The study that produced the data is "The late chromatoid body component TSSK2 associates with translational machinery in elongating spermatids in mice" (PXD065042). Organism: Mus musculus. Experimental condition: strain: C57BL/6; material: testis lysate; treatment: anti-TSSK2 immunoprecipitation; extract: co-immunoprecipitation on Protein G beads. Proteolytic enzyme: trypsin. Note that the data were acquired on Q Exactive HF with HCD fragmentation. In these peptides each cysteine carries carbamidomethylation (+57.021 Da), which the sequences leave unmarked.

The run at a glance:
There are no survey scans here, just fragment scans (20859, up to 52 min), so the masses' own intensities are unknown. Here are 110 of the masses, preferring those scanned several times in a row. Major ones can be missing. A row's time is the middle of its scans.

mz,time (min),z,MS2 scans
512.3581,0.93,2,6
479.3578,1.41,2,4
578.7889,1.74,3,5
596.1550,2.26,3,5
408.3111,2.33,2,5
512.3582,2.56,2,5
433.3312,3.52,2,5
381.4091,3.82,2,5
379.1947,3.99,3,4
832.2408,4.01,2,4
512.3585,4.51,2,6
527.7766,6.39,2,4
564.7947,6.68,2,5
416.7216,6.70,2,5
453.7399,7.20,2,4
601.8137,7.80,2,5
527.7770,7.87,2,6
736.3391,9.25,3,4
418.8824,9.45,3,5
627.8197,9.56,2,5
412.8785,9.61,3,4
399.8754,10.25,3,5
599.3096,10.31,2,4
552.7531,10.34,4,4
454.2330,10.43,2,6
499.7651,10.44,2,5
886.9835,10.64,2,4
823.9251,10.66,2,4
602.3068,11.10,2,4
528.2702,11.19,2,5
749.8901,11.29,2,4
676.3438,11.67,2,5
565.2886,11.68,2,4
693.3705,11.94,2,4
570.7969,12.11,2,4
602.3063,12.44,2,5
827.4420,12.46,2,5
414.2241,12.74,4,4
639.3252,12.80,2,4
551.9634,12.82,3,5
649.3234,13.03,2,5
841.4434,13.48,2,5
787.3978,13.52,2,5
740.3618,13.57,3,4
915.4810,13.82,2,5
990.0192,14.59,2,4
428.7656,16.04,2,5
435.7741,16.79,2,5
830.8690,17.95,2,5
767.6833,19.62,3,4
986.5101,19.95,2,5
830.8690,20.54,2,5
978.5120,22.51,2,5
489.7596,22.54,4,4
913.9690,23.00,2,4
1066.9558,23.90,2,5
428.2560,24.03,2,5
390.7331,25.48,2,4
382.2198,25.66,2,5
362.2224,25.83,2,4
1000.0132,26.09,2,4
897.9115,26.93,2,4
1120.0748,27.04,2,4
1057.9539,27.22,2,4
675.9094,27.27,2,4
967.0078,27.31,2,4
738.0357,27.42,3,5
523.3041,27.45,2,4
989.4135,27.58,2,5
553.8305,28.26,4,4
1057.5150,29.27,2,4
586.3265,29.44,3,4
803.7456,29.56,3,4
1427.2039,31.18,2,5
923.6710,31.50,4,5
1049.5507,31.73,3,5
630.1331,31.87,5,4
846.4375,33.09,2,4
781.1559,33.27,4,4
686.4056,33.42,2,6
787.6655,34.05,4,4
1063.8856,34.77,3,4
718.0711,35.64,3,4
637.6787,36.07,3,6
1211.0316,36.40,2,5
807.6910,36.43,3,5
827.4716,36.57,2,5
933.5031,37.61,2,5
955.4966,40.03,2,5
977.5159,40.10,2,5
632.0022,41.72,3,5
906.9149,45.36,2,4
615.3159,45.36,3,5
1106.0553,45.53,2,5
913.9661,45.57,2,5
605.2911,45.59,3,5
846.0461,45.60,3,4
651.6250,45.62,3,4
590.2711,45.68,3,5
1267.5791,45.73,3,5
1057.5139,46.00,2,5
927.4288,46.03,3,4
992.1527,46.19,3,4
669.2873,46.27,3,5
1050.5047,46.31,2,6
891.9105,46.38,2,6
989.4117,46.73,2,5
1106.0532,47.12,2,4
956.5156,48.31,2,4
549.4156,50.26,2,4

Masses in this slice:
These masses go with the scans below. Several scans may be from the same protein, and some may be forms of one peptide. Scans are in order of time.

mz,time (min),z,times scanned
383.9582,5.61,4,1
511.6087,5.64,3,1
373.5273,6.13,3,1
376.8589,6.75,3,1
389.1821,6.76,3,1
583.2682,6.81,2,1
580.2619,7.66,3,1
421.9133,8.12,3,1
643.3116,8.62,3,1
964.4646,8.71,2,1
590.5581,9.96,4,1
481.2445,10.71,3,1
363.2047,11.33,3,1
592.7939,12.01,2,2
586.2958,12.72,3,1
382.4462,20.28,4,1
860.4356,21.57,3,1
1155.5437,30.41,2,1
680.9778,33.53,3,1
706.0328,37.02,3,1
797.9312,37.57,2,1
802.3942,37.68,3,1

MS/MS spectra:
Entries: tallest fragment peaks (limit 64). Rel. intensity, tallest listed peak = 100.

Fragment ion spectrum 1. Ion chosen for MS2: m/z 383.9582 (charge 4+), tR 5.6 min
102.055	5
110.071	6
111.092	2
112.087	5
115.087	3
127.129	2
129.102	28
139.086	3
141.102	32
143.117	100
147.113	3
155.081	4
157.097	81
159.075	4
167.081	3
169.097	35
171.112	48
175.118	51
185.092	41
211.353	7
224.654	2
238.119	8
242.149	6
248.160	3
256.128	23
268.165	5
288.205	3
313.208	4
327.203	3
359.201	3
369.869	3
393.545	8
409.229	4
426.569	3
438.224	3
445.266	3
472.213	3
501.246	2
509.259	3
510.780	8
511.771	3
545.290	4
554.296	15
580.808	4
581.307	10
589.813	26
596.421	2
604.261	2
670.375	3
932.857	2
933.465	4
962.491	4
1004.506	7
Fragment annotation:
y1 +R	175.118
y4 +GGR	445.266
y7 +PGA	670.375
y10^2 +GHR	510.780
y11^2 +S	554.296
y11^3	369.869
y12^2 +A	589.813
y12^3	393.545
y13^3 +V	426.569
b2 +SP	185.092
b3 +A	256.128
b11^2	509.259
y2-18	313.208
y11-18^2	545.290
y12-18^2	580.808
b2-18	167.081
b3-18	238.119
a2	157.097
internal-PA-28	141.102
internal-AV-28	143.117
internal-PG	155.081
internal-AS	159.075
internal-PA	169.097
internal-AV	171.112
internal-AVA	242.149
internal-PAV	268.165
H immonium	110.071
R-17 immonium	112.087
Hits:
1. SPAVASGHRPGAGGRR: very high
Protein: Intracellular hyaluronan-binding protein 4 (Habp4, Q9JKS5)

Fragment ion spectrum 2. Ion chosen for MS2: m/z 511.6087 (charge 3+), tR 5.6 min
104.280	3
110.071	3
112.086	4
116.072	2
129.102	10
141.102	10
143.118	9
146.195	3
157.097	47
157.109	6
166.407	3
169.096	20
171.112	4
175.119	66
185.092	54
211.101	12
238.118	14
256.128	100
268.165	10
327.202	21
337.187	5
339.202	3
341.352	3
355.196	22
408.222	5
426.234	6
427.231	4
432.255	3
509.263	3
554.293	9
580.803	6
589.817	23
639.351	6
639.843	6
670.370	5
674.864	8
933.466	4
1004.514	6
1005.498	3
Same neutral mass as scan 1, in a different charge state and at about the same time. Recurring here: scan 1's b2, b3, b11^2, y1, y7, y11^2 and y12^2.
Fragment annotation:
y1 +R	175.119
y7	670.370
y11^2	554.293
y12^2 +A	589.817
y13^2 +V	639.351
y14^2 +A	674.864
b2 +SP	185.092
b3 +A	256.128
b4 +V	355.196
b5 +A	426.234
b11^2	509.263
y1-18	157.109
y12-18^2	580.803
b3-18	238.118
b4-18	337.187
b5-18	408.222
a2	157.097
a4	327.202
internal-PA-28	141.102
internal-AV-28	143.118
internal-PA	169.096
internal-AV	171.112
internal-PAV	268.165
internal-PAVA	339.202
H immonium	110.071
R-17 immonium	112.086
Hits:
1. SPAVASGHRPGAGGRR: high
Protein: Intracellular hyaluronan-binding protein 4 (Habp4, Q9JKS5)

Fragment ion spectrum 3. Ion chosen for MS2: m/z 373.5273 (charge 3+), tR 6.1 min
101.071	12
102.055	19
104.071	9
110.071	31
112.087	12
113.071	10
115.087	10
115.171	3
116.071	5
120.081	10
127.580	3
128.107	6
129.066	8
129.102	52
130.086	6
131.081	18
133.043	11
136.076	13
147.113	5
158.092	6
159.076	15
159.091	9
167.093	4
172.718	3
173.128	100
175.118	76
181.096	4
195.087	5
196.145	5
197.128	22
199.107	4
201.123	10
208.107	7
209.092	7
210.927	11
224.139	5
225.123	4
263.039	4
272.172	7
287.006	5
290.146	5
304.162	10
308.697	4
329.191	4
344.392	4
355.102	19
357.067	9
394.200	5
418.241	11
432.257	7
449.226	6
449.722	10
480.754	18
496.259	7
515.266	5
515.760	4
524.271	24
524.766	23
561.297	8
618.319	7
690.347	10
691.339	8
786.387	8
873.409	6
Fragment annotation:
y1 +R	175.118
y2 +D	290.146
y3 +K	418.241
y5 +AE	618.319
y7^2 +WR	480.754
y8^2 +S	524.271
b2 +AS	159.076
y1-17	158.092
y8-18^2	515.266
y8-17^2	515.760
a2	131.081
E immonium	102.055
R-17 immonium	112.087
W immonium	159.091
Hits:
1. ASWRAEKDR: high
Protein: Eukaryotic translation initiation factor 3 subunit A (Eif3a, P23116)

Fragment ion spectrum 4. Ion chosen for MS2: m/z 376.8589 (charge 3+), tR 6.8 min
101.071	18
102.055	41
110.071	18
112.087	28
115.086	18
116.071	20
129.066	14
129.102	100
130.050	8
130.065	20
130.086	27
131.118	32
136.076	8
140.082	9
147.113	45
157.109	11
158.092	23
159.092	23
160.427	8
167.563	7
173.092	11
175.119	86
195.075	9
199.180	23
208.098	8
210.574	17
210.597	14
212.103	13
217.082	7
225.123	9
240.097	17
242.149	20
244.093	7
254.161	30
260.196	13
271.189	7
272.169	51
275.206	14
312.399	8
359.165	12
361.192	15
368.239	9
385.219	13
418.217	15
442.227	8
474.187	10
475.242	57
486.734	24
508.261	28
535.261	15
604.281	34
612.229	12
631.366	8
Fragment annotation:
y1 +R	175.119
y2 +W	361.192
y3 +G	418.217
y4 +G	475.242
y5 +E	604.281
y8^2 +PRD	486.734
b2 +RP	254.161
y1-18	157.109
y1-17	158.092
b4-17	508.261
internal-EGG	244.093
E immonium	102.055
R-17 immonium	112.087
W immonium	159.092
Hits:
1. RPRDEGGWR: very high
Protein: Eukaryotic translation initiation factor 3 subunit A (Eif3a, P23116)

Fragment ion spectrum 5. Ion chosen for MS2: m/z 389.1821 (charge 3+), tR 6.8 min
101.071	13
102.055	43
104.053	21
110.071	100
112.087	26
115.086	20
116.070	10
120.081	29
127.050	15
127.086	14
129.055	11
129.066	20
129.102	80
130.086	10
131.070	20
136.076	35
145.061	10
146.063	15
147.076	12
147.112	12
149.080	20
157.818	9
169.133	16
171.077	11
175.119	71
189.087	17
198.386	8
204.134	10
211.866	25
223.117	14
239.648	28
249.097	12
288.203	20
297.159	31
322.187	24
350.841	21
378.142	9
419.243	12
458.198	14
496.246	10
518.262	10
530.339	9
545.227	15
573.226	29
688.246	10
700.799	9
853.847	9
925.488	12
Fragment annotation:
y1 +R	175.119
y2 +F	322.187
y3^2 +R	239.648
y4^2 +D	297.159
y8^3	350.841
b5	573.226
b6 +D	688.246
a2	145.061
a5	545.227
internal-GDRE	458.198
E immonium	102.055
R-17 immonium	112.087
F immonium	120.081
Hits:
1. DGDREDRFR: high
Protein: Eukaryotic translation initiation factor 3 subunit A (Eif3a, P23116)

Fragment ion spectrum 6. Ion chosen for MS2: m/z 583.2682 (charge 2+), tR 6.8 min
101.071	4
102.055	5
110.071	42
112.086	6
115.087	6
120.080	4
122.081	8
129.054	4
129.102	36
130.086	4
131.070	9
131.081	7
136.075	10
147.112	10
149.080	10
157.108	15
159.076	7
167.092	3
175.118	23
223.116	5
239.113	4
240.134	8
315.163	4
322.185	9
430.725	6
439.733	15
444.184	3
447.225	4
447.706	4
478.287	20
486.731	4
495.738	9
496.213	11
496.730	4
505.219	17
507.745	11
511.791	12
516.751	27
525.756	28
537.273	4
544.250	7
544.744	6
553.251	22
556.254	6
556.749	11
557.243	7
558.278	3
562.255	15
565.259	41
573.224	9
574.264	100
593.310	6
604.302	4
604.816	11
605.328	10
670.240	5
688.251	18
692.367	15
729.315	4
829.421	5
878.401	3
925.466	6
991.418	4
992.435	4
Same neutral mass as scan 5, in a different charge state and at about the same time. The peaks in common include scan 5's b5, b6, y1 and y2.
Fragment annotation:
y1 +R	175.118
y2 +F	322.185
y3 +R	478.287
y4 +D	593.310
y6^2 +RE	439.733
y8^2 +GD	525.756
b4	444.184
b5 +E	573.224
b6 +D	688.251
b8 +RF	991.418
b8^2	496.213
y1-18	157.108
y6-18^2	430.725
y8-18^2	516.751
b6-18	670.240
precursor-18^2	574.264
E immonium	102.055
R-17 immonium	112.086
F immonium	120.080
Hits:
1. DGDREDRFR: very high
Protein: Eukaryotic translation initiation factor 3 subunit A (Eif3a, P23116)

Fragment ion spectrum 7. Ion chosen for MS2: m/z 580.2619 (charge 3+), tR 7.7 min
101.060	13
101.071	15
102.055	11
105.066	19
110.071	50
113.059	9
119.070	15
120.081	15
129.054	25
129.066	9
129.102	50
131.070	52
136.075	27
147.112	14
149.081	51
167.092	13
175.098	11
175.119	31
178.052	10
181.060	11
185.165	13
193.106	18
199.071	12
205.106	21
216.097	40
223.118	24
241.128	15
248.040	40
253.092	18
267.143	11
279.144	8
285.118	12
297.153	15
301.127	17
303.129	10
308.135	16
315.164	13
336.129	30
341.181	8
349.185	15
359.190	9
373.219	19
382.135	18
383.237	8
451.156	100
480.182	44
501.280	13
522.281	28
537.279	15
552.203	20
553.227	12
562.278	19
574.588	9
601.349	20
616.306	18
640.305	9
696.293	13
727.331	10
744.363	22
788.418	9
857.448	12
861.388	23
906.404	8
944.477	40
Fragment annotation: no assignments
Hits: no peptide assigned

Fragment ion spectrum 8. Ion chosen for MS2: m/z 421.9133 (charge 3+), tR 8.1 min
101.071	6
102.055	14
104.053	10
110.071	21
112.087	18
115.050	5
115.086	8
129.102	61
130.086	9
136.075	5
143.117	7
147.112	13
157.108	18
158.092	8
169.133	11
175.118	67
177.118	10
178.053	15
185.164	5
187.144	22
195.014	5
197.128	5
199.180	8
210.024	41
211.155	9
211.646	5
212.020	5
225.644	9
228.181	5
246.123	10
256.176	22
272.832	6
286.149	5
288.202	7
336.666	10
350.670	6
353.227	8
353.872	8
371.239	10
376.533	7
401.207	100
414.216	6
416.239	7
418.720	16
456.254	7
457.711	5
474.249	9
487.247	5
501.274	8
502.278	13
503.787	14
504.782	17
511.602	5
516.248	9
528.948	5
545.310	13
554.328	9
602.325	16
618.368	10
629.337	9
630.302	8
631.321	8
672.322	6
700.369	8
Fragment annotation:
y1 +R	175.118
y8^2	456.254
y9^2 +P	504.782
b2 +RV	256.176
b3 +P	353.227
b3^2	177.118
b4^2 +P	225.644
b6 +PA	618.368
b10^2	545.310
y1-18	157.108
y1-17	158.092
y4-17	516.248
y5-17	629.337
y6-17	700.369
a2	228.181
precursor-17^3	416.239
R-17 immonium	112.087
Hits:
1. RVPPPALSRDR: very high
Protein: Eukaryotic translation initiation factor 3 subunit A (Eif3a, P23116)

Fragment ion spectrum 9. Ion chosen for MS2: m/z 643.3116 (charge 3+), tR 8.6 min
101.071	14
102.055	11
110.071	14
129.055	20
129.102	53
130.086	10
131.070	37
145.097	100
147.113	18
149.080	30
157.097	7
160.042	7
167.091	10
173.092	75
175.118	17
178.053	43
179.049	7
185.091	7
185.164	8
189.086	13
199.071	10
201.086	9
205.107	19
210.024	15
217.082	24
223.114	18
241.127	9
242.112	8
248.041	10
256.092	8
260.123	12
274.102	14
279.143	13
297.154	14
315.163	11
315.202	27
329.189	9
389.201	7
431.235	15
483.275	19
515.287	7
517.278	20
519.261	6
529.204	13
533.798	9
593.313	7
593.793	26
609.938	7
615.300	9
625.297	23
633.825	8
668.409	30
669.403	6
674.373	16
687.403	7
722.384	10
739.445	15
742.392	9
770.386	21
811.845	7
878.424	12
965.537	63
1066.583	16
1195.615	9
Fragment annotation:
y1 +K	147.113
y3 +PA	315.202
y6 +PKQ	668.409
y7 +A	739.445
y9 +PE	965.537
y9^2	483.275
y10 +T	1066.583
y10^2	533.798
y15^2	770.386
y17^2 +SE	878.424
b2 +TA	173.092
b3 +S	260.123
y1-18	129.102
y1-17	130.086
b3-18	242.112
a2	145.097
internal-SEG-18	256.092
internal-SEG	274.102
internal-QPA	297.154
Q immonium	101.071
E immonium	102.055
Hits:
1. TASEGSEAETPEAPKQPAK: very high
Protein: La-related protein 7 (Larp7, Q05CL8)

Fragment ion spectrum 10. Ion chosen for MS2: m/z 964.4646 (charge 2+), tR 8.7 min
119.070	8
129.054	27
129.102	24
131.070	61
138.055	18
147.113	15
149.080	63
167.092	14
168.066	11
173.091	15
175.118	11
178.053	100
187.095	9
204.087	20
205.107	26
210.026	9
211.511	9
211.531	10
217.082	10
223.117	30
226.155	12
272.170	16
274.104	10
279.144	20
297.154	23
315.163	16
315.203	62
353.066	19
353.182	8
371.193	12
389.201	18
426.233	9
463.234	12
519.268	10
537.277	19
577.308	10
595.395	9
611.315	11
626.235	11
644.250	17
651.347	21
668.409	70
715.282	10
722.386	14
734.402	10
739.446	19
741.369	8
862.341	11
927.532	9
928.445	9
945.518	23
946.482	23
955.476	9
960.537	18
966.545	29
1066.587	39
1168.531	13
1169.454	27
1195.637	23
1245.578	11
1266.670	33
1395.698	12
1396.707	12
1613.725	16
Same neutral mass as scan 9, in a different charge state and at about the same time. Shared peaks include that scan's b2, y1, y3, y6, y7 and y10.
Fragment annotation:
y1 +K	147.113
y3 +PA	315.203
y6 +PKQ	668.409
y7 +A	739.446
y10 +TPE	1066.587
y11 +E	1195.637
y12 +A	1266.670
y13 +E	1395.698
b2 +TA	173.091
b9	862.341
b16	1613.725
y1-18	129.102
y4-17	426.233
b7-18	644.250
b8-18	715.282
internal-SEG	274.104
internal-QPA	297.154
internal-PEAPKQ	651.347
y13 isotope	1396.707
Hits:
1. TASEGSEAETPEAPKQPAK: very high
Protein: La-related protein 7 (Larp7, Q05CL8)

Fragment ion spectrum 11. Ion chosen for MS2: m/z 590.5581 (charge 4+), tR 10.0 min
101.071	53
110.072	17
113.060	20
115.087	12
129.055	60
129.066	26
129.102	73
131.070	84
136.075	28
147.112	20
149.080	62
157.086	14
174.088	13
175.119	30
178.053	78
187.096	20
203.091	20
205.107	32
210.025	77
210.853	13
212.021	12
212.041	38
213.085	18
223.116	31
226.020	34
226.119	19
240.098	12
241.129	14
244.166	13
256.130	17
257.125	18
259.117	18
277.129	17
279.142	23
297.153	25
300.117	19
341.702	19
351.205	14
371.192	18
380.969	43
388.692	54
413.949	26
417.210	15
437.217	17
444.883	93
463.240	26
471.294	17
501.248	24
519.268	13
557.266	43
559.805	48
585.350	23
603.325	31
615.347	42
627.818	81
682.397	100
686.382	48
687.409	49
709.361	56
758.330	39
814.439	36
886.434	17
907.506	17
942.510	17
Fragment annotation:
y1 +R	175.119
y5	585.350
y6 +P	682.397
y6^2	341.702
y8 +PQ	907.506
y11^2 +PGG	559.805
y12^2 +S	603.325
y14^2 +PD	709.361
b5	471.294
b7 +SG	615.347
b8 +A	686.382
b9 +Q	814.439
b10 +Q	942.510
b10-17^2	463.240
internal-GAQ	257.125
internal-PDS	300.117
internal-PGGPQ	437.217
Q immonium	101.071
Hits:
1. KSLAASGAQQPDSPGGPQPPGQKR: high
Protein: Intracellular hyaluronan-binding protein 4 (Habp4, Q9JKS5)

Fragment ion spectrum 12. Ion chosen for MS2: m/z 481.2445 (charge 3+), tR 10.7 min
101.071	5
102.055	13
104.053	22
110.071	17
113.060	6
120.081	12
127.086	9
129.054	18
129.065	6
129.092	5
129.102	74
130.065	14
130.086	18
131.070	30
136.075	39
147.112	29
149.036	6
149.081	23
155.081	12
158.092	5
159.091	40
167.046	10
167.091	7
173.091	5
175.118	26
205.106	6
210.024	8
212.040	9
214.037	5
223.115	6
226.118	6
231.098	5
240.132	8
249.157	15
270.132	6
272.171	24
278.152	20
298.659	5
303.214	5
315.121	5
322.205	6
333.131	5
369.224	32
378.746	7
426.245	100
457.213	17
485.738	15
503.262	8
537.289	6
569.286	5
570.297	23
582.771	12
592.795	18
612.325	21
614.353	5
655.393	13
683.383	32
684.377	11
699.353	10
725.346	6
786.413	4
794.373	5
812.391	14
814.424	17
Fragment annotation:
y1 +R	175.118
y2 +P	272.171
y3 +P	369.224
y4 +G	426.245
y5 +W	612.325
y6 +S	699.353
y10^2	592.795
y1-17	158.092
b2-18	240.132
b5-18^2	298.659
b7-18	812.391
a1	102.055
W immonium	159.091
Hits:
1. EKAREESWGPPR: very high
Protein: Eukaryotic translation initiation factor 3 subunit A (Eif3a, P23116)

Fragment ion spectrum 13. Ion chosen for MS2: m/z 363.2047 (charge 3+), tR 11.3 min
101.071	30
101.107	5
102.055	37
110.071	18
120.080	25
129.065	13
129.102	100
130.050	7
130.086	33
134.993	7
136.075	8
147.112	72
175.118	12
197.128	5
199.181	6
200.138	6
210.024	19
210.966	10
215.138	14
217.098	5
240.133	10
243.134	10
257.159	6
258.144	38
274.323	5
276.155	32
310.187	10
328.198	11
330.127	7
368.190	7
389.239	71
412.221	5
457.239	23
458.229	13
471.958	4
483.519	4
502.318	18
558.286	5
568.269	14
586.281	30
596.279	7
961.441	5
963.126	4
Fragment annotation:
y1 +K	147.112
y2 +E	276.155
y3 +L	389.239
y4 +I	502.318
b2 +GA	129.065
b3 +K	257.159
b4 +A	328.198
b5 +E	457.239
b6 +E	586.281
y1-18	129.102
y1-17	130.086
y2-18	258.144
b3-17	240.133
b3-18^2	120.080
b4-18	310.187
b6-18	568.269
a2	101.071
a6	558.286
internal-AK	200.138
internal-EI-28	215.138
internal-EI	243.134
internal-AEE	330.127
K immonium	101.107
E immonium	102.055
Hits:
1. GAKAEEILEK: very high
Protein: Large ribosomal subunit protein uL5 (Rpl11, Q9CXW4)

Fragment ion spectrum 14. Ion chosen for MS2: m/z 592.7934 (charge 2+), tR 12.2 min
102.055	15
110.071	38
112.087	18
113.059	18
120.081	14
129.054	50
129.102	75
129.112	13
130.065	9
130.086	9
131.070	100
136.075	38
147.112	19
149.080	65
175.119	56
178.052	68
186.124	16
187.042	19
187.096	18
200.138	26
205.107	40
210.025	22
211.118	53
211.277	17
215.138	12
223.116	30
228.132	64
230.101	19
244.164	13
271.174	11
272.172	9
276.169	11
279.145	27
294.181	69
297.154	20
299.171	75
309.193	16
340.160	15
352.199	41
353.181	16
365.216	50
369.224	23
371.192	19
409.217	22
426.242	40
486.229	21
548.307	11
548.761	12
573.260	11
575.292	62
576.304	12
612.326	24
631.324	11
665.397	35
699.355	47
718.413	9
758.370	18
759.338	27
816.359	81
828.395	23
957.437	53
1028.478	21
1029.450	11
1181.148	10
Compared with scan 12, the neutral mass is about 257.14 Da lighter. Recurring here: that scan's y1, y2, y3, y4, y5 and y6.
Fragment annotation:
y1 +R	175.119
y2 +P	272.172
y3 +P	369.224
y4 +G	426.242
y5 +W	612.326
y6 +S	699.355
y7 +E	828.395
y8 +E	957.437
b4	486.229
b5 +S	573.260
b6 +W	759.338
b7 +G	816.359
y3-17	352.199
y4-17	409.217
y9-17^2	548.761
b2-17	211.118
b3-17	340.160
E immonium	102.055
R-17 immonium	112.087
R immonium	129.112
Hits:
1. AREESWGPPR: very high
Protein: Eukaryotic translation initiation factor 3 subunit A (Eif3a, P23116)

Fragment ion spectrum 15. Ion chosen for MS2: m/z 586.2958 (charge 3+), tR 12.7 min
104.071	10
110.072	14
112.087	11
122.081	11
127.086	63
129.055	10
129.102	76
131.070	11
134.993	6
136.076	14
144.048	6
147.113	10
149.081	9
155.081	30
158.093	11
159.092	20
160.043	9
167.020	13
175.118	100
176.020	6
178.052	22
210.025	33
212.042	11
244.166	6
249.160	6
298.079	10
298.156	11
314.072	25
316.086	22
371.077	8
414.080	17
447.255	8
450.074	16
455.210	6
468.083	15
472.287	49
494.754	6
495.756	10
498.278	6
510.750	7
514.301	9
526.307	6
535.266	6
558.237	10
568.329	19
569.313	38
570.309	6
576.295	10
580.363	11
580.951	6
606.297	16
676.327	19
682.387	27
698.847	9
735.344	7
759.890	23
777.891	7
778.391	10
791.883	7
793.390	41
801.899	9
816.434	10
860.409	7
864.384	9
Fragment annotation:
y1 +R	175.118
y4 +SSW	535.266
y5 +A	606.297
y6 +E	735.344
y7 +E	864.384
y8^2 +R	510.750
y13^2	801.899
b2 +GP	155.081
b8^2	447.255
b10^2 +EE	576.295
b13^2 +ASS	698.847
b14^2 +W	791.883
y1-17	158.093
y13-17^2	793.390
a2	127.086
R-17 immonium	112.087
W immonium	159.092
Hits:
1. GPPLRSEREEASSWR: very high
Protein: Eukaryotic translation initiation factor 3 subunit A (Eif3a, P23116)

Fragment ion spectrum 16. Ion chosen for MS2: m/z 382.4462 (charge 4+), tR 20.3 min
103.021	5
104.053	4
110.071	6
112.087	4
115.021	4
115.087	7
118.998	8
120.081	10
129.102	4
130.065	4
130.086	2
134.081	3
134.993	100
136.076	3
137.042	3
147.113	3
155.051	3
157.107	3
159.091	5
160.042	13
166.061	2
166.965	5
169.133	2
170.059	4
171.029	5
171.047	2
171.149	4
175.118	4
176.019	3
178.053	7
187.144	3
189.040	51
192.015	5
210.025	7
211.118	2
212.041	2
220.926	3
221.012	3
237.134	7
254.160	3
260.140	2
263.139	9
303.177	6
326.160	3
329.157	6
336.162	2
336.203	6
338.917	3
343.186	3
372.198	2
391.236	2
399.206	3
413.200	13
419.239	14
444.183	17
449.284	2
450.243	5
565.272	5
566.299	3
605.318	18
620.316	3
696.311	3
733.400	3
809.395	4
Fragment annotation:
y2 +PF	263.139
y3 +R	419.239
y4 +W	605.318
b3 +RGD	329.157
b4 +D	444.183
b6^2 +AR	336.162
b8^2 +PG	413.200
R-17 immonium	112.087
F immonium	120.081
W immonium	159.091
Hits:
1. RGDDARPGPWRPF: very high
Protein: Eukaryotic translation initiation factor 3 subunit A (Eif3a, P23116)

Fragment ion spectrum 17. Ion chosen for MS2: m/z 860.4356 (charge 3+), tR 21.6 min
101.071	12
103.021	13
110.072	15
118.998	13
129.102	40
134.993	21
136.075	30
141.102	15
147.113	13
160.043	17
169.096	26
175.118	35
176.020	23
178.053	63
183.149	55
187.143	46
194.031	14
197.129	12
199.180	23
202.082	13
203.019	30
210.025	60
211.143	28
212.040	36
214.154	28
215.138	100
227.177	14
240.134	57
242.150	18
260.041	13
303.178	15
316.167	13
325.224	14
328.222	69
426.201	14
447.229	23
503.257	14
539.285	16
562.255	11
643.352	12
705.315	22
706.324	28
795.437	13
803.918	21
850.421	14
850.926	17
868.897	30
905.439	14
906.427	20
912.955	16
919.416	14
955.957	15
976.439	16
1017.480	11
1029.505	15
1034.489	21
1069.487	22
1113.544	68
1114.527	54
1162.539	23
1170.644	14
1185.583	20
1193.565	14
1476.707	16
Fragment annotation:
y1 +R	175.118
y16^2	803.918
y19^2 +SGC	955.957
y20^2 +F	1029.505
y22^2 +PA	1113.544
b3 +AAP	240.134
Q immonium	101.071
Hits:
1. AAPLPAFSGCPAVNGAPAQPNTGTRR picked at isotope +1: low
Protein: RNA-binding protein MEX3D (Mex3d, Q3UE17), if the peptide is right

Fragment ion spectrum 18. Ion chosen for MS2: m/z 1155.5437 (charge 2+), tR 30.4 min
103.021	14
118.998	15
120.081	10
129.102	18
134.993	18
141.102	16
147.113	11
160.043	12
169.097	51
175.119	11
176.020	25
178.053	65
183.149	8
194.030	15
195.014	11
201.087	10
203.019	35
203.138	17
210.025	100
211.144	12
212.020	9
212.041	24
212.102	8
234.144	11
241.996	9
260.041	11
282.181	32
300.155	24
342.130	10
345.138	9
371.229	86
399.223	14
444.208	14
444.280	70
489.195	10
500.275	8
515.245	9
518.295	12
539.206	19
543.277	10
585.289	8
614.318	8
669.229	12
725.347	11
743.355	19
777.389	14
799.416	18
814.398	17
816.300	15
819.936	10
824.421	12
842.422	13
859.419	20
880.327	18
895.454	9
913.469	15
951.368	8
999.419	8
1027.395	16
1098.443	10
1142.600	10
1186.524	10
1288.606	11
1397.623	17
Fragment annotation:
y2 +LA	203.138
y4 +PA	371.229
y5 +F	518.295
y8 +PED	859.419
y11 +PDD	1186.524
y13 +PN	1397.623
b2 +AE	201.087
b3 +V	300.155
b4 +V	399.223
b5 +T	500.275
b7 +QD	743.355
b8 +V	842.422
b9 +A	913.469
b7-18	725.347
b8-18	824.421
b9-18	895.454
internal-PAL	282.181
internal-DPE	342.130
internal-TQD	345.138
internal-VTQD	444.208
internal-PEDF	489.195
internal-PNPDD	539.206
F immonium	120.081
Hits:
1. AEVVTQDVAPNPDDPEDFPALA: very high
Protein: Intracellular hyaluronan-binding protein 4 (Habp4, Q9JKS5)

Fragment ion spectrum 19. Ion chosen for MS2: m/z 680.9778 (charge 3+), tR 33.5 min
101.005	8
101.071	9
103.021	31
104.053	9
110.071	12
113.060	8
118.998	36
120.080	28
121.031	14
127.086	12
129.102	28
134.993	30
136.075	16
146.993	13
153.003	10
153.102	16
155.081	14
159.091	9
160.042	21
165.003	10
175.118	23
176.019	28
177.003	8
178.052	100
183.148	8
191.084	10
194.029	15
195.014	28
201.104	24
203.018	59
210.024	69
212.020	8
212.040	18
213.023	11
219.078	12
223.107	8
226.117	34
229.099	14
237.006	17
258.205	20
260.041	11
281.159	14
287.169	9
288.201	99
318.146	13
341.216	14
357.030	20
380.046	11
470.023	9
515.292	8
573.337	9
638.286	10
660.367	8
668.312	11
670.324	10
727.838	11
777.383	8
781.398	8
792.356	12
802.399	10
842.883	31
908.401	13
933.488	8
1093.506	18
Fragment annotation:
y1 +R	175.118
y2 +I	288.201
y5 +EKD	660.367
y7 +CL	933.488
y8 +C	1093.506
y10^2 +FV	670.324
y11^2 +D	727.838
y12^2 +E	792.356
y13^2 +T	842.883
y14^2 +M	908.401
y15^3 +P	638.286
b3 +AGP	226.117
a2	101.071
M immonium	104.053
F immonium	120.080
Hits:
1. AGPMTEDFVCCLEKDIR: very high
Protein: Potassium channel tetramerisation domain containing 14 (Kctd14, A0A0U1RNG7)

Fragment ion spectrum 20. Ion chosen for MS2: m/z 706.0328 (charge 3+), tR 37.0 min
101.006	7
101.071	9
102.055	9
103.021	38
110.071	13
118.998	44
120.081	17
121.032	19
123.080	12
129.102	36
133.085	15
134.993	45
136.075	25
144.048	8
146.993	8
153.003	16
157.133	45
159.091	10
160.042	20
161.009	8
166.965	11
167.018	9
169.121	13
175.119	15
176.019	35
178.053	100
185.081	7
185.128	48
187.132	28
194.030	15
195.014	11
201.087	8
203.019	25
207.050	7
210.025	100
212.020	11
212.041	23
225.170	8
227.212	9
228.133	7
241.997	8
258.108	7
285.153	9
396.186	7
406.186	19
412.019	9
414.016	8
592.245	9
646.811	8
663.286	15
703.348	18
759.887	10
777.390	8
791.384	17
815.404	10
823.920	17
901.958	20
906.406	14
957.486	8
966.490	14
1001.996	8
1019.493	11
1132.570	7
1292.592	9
Fragment annotation:
y1 +R	175.119
y3 +AC	406.186
y5 +AD	592.245
y6 +A	663.286
y7 +K	791.384
y8 +D	906.406
y9 +I	1019.493
y10 +L	1132.570
y11 +C	1292.592
y11^2	646.811
y12^2 +L	703.348
y13^2 +L	759.887
y14^2 +Q	823.920
y16^2 +GV	901.958
y17^2 +E	966.490
y18^2 +A	1001.996
b2 +LA	185.128
y14-17^2	815.404
y17-18^2	957.486
a2	157.133
internal-AEG	258.108
internal-GVQ	285.153
Q immonium	101.071
E immonium	102.055
Hits:
1. LAEGVQLLCLIDKAADACR: very high
Protein: WD repeat-containing protein 11 (Wdr11, Q8K1X1)

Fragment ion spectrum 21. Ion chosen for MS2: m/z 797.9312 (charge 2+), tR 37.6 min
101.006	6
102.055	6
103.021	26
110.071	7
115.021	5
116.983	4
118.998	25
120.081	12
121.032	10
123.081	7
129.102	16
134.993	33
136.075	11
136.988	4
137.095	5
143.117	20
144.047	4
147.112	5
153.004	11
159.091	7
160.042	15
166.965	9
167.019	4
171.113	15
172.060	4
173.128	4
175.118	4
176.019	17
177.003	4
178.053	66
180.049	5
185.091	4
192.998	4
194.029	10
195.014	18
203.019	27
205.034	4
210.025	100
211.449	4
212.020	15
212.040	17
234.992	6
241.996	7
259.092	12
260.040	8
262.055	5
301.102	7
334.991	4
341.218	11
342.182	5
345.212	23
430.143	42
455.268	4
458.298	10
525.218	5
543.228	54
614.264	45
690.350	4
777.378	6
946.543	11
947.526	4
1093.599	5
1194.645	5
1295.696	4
Fragment annotation:
y1 +K	147.112
y3 +PT	345.212
y4 +L	458.298
y8	946.543
y9 +F	1093.599
y10 +T	1194.645
y11 +T	1295.696
b2 +GL	171.113
y1-18	129.102
a2	143.117
E immonium	102.055
F immonium	120.081
Hits:
1. GLETTFFPMILPTK: high
Protein: Phosphorylase b kinase regulatory subunit alpha, liver isoform (Phka2, Q8BWJ3)

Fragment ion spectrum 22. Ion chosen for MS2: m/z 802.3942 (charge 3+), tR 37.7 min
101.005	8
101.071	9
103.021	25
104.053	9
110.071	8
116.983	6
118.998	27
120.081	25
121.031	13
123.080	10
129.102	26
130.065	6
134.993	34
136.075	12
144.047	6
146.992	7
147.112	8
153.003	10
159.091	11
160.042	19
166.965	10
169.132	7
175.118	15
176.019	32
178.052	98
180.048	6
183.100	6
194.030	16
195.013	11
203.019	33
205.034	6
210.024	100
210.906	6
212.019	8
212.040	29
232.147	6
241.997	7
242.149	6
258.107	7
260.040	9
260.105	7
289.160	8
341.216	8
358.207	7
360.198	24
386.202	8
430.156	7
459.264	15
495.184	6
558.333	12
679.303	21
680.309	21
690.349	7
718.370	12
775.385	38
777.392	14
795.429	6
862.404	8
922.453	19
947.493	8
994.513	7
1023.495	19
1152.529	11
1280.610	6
Fragment annotation:
y1 +R	175.118
y2 +N	289.160
y3 +A	360.198
y4 +V	459.264
y5 +V	558.333
y6 +C	718.370
y7 +G	775.385
y8 +F	922.453
y9 +T	1023.495
y10 +E	1152.529
y11 +Q	1280.610
b3 +GAL	242.149
b5 +GS	386.202
b10	795.429
a2	101.071
a5	358.207
M immonium	104.053
F immonium	120.081
Hits:
1. GALGSPVAAAGAAMQETFGCVVANR: very high
Protein: Intracellular hyaluronan-binding protein 4 (Habp4, Q9JKS5)

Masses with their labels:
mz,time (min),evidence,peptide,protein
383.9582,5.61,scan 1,SPAVASGHRPGAGGRR,Habp4
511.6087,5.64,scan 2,SPAVASGHRPGAGGRR,Habp4
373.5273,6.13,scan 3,ASWRAEKDR,Eif3a
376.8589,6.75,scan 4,RPRDEGGWR,Eif3a
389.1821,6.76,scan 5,DGDREDRFR,Eif3a
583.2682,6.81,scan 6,DGDREDRFR,Eif3a
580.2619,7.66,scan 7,unknown,-
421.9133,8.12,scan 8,RVPPPALSRDR,Eif3a
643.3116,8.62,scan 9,TASEGSEAETPEAPKQPAK,Larp7
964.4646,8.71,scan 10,TASEGSEAETPEAPKQPAK,Larp7
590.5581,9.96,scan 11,KSLAASGAQQPDSPGGPQPPGQKR,Habp4
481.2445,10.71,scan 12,EKAREESWGPPR,Eif3a
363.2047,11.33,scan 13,GAKAEEILEK,Rpl11
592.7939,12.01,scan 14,AREESWGPPR,Eif3a
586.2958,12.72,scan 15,GPPLRSEREEASSWR,Eif3a
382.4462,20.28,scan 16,RGDDARPGPWRPF,Eif3a
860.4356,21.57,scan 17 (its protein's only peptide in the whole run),AAPLPAFSGCPAVNGAPAQPNTGTRR picked at isotope +1 (uncertain),"Mex3d, if the peptide is right (rests on one peptide)"
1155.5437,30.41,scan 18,AEVVTQDVAPNPDDPEDFPALA,Habp4
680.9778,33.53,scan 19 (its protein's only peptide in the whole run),AGPMTEDFVCCLEKDIR,Kctd14 (rests on one peptide)
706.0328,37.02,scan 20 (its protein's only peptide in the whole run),LAEGVQLLCLIDKAADACR,Wdr11 (rests on one peptide)
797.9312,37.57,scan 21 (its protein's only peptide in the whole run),GLETTFFPMILPTK,Phka2 (rests on one peptide)
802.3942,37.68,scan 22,GALGSPVAAAGAAMQETFGCVVANR,Habp4

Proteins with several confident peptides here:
- Scans 1, 2, 11, 18 and 22: 4 peptides of Intracellular hyaluronan-binding protein 4 (Habp4, Q9JKS5). These scans cover residues 3-27, 74-89, 96-119 and 390-411 of its 411 residues.
- Scans 3, 4, 5, 6, 8, 12, 14, 15 and 16: 8 peptides of Eukaryotic translation initiation factor 3 subunit A (Eif3a, P23116). These scans cover residues 1121-1133, 1143-1154, 1193-1210, 1261-1275, 1293-1303 and 1316-1324 of its 1344 residues.